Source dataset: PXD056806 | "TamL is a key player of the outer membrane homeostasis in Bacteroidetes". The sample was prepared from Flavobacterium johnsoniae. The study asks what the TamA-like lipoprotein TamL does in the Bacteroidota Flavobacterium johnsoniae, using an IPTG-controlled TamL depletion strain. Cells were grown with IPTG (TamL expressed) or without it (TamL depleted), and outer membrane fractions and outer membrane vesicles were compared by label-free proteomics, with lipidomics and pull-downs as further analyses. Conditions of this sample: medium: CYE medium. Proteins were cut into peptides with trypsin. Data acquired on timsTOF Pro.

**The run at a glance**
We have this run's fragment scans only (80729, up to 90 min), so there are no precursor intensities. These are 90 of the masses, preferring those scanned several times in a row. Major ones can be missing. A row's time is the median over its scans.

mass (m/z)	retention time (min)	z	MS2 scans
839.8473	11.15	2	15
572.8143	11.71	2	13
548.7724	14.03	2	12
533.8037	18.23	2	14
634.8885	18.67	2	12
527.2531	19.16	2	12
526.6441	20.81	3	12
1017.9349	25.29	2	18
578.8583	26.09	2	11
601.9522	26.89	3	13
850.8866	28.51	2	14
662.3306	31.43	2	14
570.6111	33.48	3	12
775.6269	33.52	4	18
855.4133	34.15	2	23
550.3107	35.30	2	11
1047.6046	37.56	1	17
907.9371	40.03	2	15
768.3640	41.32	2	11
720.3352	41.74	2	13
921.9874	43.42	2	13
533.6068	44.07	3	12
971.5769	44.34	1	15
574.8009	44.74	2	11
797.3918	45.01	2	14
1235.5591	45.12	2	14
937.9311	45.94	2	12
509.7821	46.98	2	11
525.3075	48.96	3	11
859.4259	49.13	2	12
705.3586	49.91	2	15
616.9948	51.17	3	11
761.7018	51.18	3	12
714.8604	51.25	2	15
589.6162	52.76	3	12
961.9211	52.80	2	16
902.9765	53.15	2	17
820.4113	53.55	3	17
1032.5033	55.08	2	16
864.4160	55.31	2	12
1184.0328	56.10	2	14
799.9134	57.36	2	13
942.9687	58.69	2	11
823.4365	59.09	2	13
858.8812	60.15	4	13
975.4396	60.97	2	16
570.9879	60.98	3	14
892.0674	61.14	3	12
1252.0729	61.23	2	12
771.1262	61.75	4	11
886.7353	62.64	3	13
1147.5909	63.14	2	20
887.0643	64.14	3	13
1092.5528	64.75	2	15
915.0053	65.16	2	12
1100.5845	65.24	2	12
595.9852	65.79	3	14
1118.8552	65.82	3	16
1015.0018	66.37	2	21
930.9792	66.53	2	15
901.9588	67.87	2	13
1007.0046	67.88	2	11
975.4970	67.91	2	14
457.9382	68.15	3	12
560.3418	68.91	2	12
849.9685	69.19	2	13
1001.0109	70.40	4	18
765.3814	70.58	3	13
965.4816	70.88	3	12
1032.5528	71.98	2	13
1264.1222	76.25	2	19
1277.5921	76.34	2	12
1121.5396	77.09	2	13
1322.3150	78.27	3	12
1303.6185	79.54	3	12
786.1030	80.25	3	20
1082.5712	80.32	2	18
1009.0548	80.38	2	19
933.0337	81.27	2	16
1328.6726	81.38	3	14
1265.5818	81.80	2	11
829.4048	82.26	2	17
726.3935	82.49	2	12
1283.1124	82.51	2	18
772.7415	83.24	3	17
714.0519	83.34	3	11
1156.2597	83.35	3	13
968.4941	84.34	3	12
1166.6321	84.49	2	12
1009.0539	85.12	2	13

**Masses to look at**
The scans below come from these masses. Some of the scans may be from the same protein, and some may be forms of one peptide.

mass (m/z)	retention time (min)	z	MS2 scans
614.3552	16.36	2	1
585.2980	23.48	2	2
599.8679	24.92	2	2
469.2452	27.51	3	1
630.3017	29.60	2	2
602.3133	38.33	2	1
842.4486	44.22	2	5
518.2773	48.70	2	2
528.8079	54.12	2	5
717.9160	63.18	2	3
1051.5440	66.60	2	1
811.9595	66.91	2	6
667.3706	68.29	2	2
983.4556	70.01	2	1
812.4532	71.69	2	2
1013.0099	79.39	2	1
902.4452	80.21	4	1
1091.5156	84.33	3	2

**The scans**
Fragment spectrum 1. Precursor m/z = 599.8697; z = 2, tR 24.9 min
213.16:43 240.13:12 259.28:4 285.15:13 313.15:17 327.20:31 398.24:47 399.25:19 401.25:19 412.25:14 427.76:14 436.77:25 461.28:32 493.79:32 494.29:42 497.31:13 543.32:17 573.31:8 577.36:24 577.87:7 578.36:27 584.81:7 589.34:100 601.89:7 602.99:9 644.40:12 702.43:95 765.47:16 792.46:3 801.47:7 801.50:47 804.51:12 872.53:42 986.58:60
Best match: LVNAVIQASKR (prob. 99%)
Source protein: Glutamyl-tRNA reductase 1 (hemA1, A5FLE3)
Peak assignments:
461.28	y4
589.34	y5
702.43	y6
801.50	y7
401.25	y7 2+
872.53	y8
436.77	y8 2+
986.58	y9
493.79	y9 2+
543.32	y10 2+
213.16	b2
327.20	b3
398.24	b4
497.31	b5
427.76	y8-H2O 2+
792.46	b8-NH3
412.25	internal AVIQ

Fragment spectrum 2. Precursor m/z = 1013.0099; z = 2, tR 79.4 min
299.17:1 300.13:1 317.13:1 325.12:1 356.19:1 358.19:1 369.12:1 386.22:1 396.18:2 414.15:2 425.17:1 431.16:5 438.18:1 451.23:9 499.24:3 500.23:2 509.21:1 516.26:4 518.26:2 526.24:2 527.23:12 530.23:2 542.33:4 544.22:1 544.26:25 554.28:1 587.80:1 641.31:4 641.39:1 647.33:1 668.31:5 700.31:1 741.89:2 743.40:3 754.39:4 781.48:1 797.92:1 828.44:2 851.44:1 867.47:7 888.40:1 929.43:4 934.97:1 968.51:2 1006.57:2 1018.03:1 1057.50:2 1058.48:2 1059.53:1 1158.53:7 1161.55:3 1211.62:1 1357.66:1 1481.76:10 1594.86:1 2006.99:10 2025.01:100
Best match: MGGANLPLITQNFNTMFR (prob. 99%)
Source protein: Hypothetical lipoprotein (Fjoh_5006, A5F9W8)
Peak assignments:
554.28	y4
668.31	y5
929.43	y7
1057.50	y8
1158.53	y9
1481.76	y12
1594.86	y13
797.92	y13 2+
317.13	b4
431.16	b5
544.26	b6
641.31	b7
754.39	b8
867.47	b9
968.51	b10
414.15	b5-NH3
526.24	b6-H2O
527.23	b6-NH3
516.26	a6
2025.01	parent
299.17	internal ANL
300.13	internal GGAN
356.19	internal GANL

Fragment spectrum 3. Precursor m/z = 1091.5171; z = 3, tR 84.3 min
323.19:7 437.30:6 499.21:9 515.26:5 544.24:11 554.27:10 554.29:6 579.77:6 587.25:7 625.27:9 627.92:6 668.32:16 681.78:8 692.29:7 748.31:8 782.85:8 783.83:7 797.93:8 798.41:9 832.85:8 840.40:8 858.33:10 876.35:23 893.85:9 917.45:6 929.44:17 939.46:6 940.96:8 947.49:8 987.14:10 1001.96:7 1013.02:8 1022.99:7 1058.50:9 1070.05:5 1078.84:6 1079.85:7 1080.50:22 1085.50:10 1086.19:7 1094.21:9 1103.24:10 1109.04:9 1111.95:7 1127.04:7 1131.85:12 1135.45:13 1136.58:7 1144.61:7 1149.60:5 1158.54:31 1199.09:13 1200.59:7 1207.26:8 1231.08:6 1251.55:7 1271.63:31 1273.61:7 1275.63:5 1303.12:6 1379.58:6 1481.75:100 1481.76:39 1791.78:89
Relative to scan 2, this peptide measures about 1247.52 Da heavier. Shared peaks include that scan's y4, y5, y7, y9, y12 and y13 2+. Shifted by that mass: that scan's b6 to 1791.78 (b19 here).
Best match: LSDNNSGGMGAMIMGGANLPLITQNFNTMFR (prob. 90%)
Source protein: Hypothetical lipoprotein (Fjoh_5006, A5F9W8)
Peak assignments:
554.27	y4
668.32	y5
929.44	y7
1158.54	y9
579.77	y9 2+
1271.63	y10
1481.76	y12
797.93	y13 2+
947.49	y17 2+
1013.02	y18 2+
1199.09	y22 2+
544.24	b5
876.35	b9
1135.45	b12
1379.58	b14
1791.78	b19
858.33	b9-H2O
1085.50	parent-H2O 3+

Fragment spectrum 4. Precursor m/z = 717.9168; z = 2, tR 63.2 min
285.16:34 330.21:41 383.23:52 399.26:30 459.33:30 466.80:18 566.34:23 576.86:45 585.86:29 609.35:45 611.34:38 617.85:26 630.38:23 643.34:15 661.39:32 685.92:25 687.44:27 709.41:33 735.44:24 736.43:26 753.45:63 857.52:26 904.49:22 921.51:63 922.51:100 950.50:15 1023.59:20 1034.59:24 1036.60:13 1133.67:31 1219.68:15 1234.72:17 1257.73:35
Best match: LSTVISM[+15.9949]IDKLAK (prob. 99%)
Source protein: Small ribosomal subunit protein bS20 (rpsT, A5FA35)
Peak assignments:
459.33	y4
687.44	y6
921.51	y8
1034.59	y9
1133.67	y10
1234.72	y11
617.85	y11 2+
661.39	y12 2+
609.35	b11 2+
857.52	y8-CH4SO
904.49	y8-NH3
383.23	b4-H2O
685.92	parent-CH4SO 2+
709.41	parent-NH3 2+

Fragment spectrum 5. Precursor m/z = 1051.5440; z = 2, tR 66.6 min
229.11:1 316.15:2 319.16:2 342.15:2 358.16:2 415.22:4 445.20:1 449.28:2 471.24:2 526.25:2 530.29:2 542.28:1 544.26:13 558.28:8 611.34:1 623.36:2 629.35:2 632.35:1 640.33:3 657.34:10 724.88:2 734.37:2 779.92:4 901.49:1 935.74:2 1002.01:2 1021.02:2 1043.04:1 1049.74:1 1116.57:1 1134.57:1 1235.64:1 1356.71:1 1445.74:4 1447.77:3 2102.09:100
Best match: VSDLEIPLTTEGLADKTDGK (prob. 90%)
Source protein: Flagellin biosynthesis protein FlgD (Fjoh_4068, A5FCJ7)
Peak assignments:
319.16	y3
734.37	y7
1134.57	y11
1235.64	y12
1445.74	y14
779.92	y15 2+
1002.01	y19 2+
415.22	b4
544.26	b5
657.34	b6
530.29	y5-H2O
1116.57	y11-H2O
526.25	b5-H2O
1043.04	parent-NH3 2+
2102.09	parent
358.16	internal DLE
471.24	internal DLEI
542.28	internal PLTTE

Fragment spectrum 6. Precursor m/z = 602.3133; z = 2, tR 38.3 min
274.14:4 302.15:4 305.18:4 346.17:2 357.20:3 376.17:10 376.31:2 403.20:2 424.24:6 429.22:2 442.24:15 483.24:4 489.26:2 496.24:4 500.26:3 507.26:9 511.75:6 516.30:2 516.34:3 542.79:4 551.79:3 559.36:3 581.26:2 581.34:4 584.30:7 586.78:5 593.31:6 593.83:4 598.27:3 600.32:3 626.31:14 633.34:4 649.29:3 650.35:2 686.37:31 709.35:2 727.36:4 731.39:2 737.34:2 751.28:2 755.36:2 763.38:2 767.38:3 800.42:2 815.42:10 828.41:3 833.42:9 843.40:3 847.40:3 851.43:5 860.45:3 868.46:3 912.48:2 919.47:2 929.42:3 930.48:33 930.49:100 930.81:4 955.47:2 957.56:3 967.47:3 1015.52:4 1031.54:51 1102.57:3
Best match: TATPFMIHTGK (prob. 99%)
Source protein: Hypothetical lipoprotein (Fjoh_5006, A5F9W8)
Peak assignments:
305.18	y3
442.24	y4
686.37	y6
833.42	y7
930.49	y8
1031.54	y9
1102.57	y10
551.79	y10 2+
274.14	b3
649.29	b6
424.24	y4-H2O
815.42	y7-H2O
912.48	y8-H2O
507.26	y9-H2O 2+
542.79	y10-H2O 2+
500.26	b5-H2O
593.31	parent-H2O 2+
346.17	internal TPF
626.31	internal PFMIH
727.36	internal PFMIHT

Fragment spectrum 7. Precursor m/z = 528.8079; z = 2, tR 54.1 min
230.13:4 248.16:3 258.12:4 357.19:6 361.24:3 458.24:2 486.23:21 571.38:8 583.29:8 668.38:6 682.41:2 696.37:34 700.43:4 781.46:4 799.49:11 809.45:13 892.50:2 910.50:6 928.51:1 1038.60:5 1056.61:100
Best match: no reliable match

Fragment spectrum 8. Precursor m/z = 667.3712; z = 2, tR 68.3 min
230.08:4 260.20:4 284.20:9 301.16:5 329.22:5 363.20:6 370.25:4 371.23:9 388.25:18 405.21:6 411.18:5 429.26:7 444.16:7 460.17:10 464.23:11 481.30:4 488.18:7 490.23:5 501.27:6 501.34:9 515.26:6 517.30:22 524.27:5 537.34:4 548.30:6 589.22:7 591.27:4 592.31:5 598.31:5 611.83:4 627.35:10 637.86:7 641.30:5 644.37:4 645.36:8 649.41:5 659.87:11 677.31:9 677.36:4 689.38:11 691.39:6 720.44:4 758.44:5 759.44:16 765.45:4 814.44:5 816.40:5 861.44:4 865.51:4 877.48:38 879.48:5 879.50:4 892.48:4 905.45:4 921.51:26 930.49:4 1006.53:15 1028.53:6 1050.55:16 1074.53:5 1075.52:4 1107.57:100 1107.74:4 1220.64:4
Best match: LGIEYLQEQLK (prob. 98%)
Source protein: tRNA dimethylallyltransferase (miaA, A5FE96)
Peak assignments:
260.20	y2
388.25	y3
517.30	y4
645.36	y5
758.44	y6
921.51	y7
1050.55	y8
1220.64	y10
284.20	b3
689.38	b6
1074.53	b9
371.23	y3-NH3
627.35	y5-H2O
405.21	internal YLQ

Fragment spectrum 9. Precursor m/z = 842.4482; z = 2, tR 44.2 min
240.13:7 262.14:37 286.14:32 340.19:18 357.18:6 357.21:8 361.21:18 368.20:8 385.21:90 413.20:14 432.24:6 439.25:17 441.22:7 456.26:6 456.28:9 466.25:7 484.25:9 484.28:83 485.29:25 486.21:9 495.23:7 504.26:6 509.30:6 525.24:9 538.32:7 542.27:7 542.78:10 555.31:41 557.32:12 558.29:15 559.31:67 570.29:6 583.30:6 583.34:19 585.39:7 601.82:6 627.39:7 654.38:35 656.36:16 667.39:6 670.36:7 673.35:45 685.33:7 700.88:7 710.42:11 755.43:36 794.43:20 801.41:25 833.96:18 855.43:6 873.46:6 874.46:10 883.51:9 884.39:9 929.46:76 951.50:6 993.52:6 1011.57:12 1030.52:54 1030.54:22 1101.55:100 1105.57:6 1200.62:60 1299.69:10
Best match: ADVVVVATGAQNPTVDK (prob. 99%)
Source protein: Glutamyl-tRNA reductase 1 (hemA1, A5FLE3)
Peak assignments:
262.14	y2
361.21	y3
559.31	y5
673.35	y6
801.41	y7
929.46	y9
1030.52	y10
1101.55	y11
1200.62	y12
1299.69	y13
286.14	b3
385.21	b4
484.28	b5
583.34	b6
654.38	b7
755.43	b8
542.27	y5-NH3
794.43	b9-H2O
993.52	b11-H2O
357.21	a4
456.28	a5
413.20	internal PTVD

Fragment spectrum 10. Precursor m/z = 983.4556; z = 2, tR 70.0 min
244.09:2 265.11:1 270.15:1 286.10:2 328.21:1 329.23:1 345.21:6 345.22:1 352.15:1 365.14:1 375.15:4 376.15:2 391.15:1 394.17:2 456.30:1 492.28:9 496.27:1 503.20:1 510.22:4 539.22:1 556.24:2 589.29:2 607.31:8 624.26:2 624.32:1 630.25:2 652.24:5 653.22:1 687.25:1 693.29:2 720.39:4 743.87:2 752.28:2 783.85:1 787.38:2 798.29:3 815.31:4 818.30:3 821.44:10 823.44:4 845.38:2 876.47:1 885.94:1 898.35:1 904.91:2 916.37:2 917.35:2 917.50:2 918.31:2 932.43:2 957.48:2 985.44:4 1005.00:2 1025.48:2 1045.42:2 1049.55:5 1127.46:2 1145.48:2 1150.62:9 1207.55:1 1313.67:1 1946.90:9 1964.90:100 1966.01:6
Best match: TGTDYNYTEVTIDFPTK via the M+1 peak (prob. 90%)
Source protein: Hypothetical lipoprotein (Fjoh_5006, A5F9W8)
Peak assignments:
345.21	y3
492.28	y4
607.31	y5
720.39	y6
821.44	y7
1049.55	y9
1150.62	y10
1313.67	y11
932.43	y16 2+
375.15	b4
815.31	b7
916.37	b8
1045.42	b9
589.29	y5-H2O
787.38	y13-NH3 2+
798.29	b7-NH3
898.35	b8-H2O
1127.46	b10-NH3
1964.90	parent

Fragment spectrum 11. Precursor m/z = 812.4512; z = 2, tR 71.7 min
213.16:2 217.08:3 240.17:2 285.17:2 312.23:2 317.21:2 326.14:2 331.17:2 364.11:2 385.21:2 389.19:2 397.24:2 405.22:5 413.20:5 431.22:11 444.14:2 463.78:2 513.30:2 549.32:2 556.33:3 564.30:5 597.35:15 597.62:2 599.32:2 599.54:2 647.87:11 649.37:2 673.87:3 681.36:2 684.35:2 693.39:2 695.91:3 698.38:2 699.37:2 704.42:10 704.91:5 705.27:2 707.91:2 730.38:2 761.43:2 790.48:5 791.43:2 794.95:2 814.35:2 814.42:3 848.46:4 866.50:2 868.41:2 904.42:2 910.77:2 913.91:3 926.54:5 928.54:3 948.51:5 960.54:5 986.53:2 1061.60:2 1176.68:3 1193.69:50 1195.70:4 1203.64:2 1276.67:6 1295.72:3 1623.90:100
Best match: TN[+0.9840]ITPAVHIITDLSK (prob. 90%)
Source protein: Hypothetical lipoprotein (Fjoh_5006, A5F9W8)
Peak assignments:
926.54	y8
513.30	y9 2+
1193.69	y11
597.35	y11 2+
647.87	y12 2+
704.42	y13 2+
217.08	b2
431.22	b4
698.38	b7
948.51	b9
1061.60	b10
1176.68	y11-NH3
695.91	y13-NH3 2+
413.20	b4-H2O
730.38	b14-H2O 2+
1623.90	parent
405.22	internal PAVH

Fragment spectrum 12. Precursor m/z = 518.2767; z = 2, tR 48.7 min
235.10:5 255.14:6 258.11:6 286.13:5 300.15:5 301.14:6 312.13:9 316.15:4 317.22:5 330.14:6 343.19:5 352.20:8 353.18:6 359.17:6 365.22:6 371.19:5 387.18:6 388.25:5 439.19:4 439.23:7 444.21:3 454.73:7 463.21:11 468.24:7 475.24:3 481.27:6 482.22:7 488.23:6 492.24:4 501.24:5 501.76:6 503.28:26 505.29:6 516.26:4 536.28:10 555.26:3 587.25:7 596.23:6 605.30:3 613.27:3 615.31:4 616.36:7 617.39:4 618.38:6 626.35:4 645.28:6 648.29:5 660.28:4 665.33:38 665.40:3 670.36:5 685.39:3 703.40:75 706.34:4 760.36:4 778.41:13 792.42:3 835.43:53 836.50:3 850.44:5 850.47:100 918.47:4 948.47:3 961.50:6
Best match: GQFSLDAVAK (prob. 99%)
Source protein: Glutamyl-tRNA reductase 1 (hemA1, A5FLE3)
Peak assignments:
317.22	y3
388.25	y4
503.28	y5
616.36	y6
703.40	y7
352.20	y7 2+
850.47	y8
648.29	b6
685.39	y7-H2O
343.19	y7-H2O 2+
961.50	y9-NH3
235.10	internal FS
300.15	internal LDA
316.15	internal SLD
463.21	internal FSLD
Likely interfering peptide: AEGIEFDVR [z=2] - b3 258.11, b4 371.19, y4 536.28, y5 665.33, y7 835.43

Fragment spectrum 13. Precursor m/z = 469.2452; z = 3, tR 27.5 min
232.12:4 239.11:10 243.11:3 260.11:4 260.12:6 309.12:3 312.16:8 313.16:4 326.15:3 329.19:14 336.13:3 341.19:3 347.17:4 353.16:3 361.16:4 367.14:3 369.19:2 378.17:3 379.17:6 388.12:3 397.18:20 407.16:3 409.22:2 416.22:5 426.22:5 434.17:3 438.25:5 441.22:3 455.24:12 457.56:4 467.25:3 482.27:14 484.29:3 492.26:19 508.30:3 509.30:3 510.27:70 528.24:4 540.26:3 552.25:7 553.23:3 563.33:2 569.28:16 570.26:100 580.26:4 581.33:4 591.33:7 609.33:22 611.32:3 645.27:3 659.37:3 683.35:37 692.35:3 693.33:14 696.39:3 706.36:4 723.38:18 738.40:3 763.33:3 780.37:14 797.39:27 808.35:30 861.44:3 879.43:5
Best match: no confident match

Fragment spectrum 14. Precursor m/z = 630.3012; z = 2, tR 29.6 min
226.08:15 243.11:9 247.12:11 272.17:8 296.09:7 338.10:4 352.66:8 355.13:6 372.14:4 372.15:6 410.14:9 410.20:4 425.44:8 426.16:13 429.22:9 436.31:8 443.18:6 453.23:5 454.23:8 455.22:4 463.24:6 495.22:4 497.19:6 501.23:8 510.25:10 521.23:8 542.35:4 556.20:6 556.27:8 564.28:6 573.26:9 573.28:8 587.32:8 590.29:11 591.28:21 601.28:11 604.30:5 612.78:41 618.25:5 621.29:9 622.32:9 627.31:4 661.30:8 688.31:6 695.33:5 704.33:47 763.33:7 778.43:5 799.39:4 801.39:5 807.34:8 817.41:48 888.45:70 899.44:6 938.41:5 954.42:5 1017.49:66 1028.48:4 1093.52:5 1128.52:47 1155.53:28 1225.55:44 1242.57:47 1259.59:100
Best match: NQEAINHMFR (prob. 99%)
Source protein: Glutamyl-tRNA reductase 1 (hemA1, A5FLE3)
Peak assignments:
453.23	y3
590.29	y4
704.33	y5
352.66	y5 2+
817.41	y6
888.45	y7
1017.49	y8
573.28	y9 2+
243.11	b2
372.15	b3
443.18	b4
556.27	b5
938.41	b8
573.26	y4-NH3
1128.52	y9-NH3
564.28	y9-H2O 2+
226.08	b2-NH3
355.13	b3-NH3
426.16	b4-NH3
621.29	parent-H2O 2+
1259.59	parent

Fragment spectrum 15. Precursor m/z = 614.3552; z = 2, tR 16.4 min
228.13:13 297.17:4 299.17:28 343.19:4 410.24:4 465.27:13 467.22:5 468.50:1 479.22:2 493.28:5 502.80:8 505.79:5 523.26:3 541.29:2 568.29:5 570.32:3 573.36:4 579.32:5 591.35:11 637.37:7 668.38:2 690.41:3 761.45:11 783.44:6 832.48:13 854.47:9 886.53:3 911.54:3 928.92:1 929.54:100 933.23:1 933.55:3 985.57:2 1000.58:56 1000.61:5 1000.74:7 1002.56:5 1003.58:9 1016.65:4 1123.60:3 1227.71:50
Best match: LNALSAGAEIIR (prob. 85%); something else (prob. 15%)
Source protein: Methionine synthase (B12-independent) (Fjoh_3839, A5FD64)
Peak assignments:
929.54	y9
465.27	y9 2+
1000.58	y10
228.13	b2
299.17	b3
570.32	b6
911.54	y9-H2O

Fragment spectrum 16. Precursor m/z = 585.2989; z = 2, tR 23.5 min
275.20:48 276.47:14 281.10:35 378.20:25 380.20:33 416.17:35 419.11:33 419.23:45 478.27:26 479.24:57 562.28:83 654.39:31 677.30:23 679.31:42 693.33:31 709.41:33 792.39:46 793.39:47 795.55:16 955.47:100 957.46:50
Best match: TLYVMGDDKK (prob. 99%)
Source protein: Flagellin biosynthesis protein FlgD (Fjoh_4068, A5FCJ7)
Peak assignments:
275.20	y2
562.28	y5
693.33	y6
792.39	y7
955.47	y8
378.20	b3
793.39	y7 isotope

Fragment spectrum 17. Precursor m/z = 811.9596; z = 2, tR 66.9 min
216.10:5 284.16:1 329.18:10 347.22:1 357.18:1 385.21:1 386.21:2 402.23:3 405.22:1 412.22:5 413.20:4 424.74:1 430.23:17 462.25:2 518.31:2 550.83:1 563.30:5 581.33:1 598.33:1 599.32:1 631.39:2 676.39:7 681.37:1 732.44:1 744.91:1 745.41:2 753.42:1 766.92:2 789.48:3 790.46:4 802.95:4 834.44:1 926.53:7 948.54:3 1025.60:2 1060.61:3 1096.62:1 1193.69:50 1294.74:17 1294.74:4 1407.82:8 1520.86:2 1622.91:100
Against scan 11, the neutral mass is about 0.98 Da lighter. Recurring here: that scan's y8 and y11. Moved by the same mass: that scan's b2 to 216.10, b4 to 430.23, b10 to 1060.61.
Best match: TNITPAVHIITDLSK (prob. 99%)
Source protein: Hypothetical lipoprotein (Fjoh_5006, A5F9W8)
Peak assignments:
462.25	y4
563.30	y5
676.39	y6
789.48	y7
926.53	y8
1025.60	y9
1096.62	y10
1193.69	y11
1294.74	y12
1407.82	y13
216.10	b2
329.18	b3
430.23	b4
598.33	b6
834.44	b8
1060.61	b10
581.33	b11 2+
412.22	b4-H2O
413.20	b4-NH3
402.23	a4
802.95	parent-H2O 2+
1622.91	parent
405.22	internal PAVH
631.39	internal PAVHII

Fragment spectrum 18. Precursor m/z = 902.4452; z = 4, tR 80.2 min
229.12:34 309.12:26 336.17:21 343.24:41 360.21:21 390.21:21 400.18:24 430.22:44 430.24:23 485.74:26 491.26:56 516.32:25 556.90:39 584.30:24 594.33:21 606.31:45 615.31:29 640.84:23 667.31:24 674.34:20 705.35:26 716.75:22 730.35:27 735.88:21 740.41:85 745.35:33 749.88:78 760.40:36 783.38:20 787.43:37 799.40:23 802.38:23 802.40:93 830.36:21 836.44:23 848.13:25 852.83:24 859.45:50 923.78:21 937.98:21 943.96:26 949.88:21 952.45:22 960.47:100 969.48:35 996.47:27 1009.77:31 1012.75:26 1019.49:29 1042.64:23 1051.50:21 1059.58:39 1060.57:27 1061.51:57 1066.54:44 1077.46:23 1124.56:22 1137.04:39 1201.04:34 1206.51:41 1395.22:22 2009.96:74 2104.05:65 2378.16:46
Best match: no confident match
A peptide near this m/z would explain some peaks: GKPFGTTALVSMSGYVFELYNNPATTGPDVTTGGR [z=4] - y5 491.26, y7 705.35, b8 760.40, y8 802.40, y10 960.47, b11 1059.58, y19 2009.96

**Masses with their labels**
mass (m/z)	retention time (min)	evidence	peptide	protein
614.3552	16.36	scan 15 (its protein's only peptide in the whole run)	LNALSAGAEIIR	Methionine synthase (B12-independent) (A5FD64) (rests on one peptide)
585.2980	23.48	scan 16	TLYVMGDDKK	Flagellin biosynthesis protein FlgD (A5FCJ7)
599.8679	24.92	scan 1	LVNAVIQASKR	hemA1
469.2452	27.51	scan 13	unknown	-
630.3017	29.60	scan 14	NQEAINHMFR	hemA1
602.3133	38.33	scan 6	TATPFMIHTGK	Hypothetical lipoprotein (A5F9W8)
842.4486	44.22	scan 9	ADVVVVATGAQNPTVDK	hemA1
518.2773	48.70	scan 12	GQFSLDAVAK	hemA1
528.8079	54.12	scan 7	unknown	-
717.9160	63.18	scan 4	LSTVISM[+15.9949]IDKLAK	rpsT
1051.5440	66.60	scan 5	VSDLEIPLTTEGLADKTDGK	Flagellin biosynthesis protein FlgD (A5FCJ7)
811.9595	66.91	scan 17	TNITPAVHIITDLSK	Hypothetical lipoprotein (A5F9W8)
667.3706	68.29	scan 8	LGIEYLQEQLK	miaA
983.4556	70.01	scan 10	TGTDYNYTEVTIDFPTK via the M+1 peak	Hypothetical lipoprotein (A5F9W8)
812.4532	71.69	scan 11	TN[+0.9840]ITPAVHIITDLSK	Hypothetical lipoprotein (A5F9W8)
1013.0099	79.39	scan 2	MGGANLPLITQNFNTMFR	Hypothetical lipoprotein (A5F9W8)
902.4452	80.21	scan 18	unknown	-
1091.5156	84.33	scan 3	LSDNNSGGMGAMIMGGANLPLITQNFNTMFR	Hypothetical lipoprotein (A5F9W8)

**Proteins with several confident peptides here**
- Scans 1, 9, 12 and 14: 4 peptides of Glutamyl-tRNA reductase 1 (hemA1, A5FLE3). These scans cover residues 28-37, 97-106, 145-155 and 248-264 of its 416 residues.
- Scans 2, 3, 6, 10, 11 and 17: 5 peptides of Hypothetical lipoprotein (Fjoh_5006, A5F9W8). These scans cover residues 173-200, 205-219 and 229-259 of its 266 residues.
- Scans 5 and 16: 2 peptides of Flagellin biosynthesis protein FlgD (Fjoh_4068, A5FCJ7). These scans cover residues 54-63 and 126-145 of its 156 residues.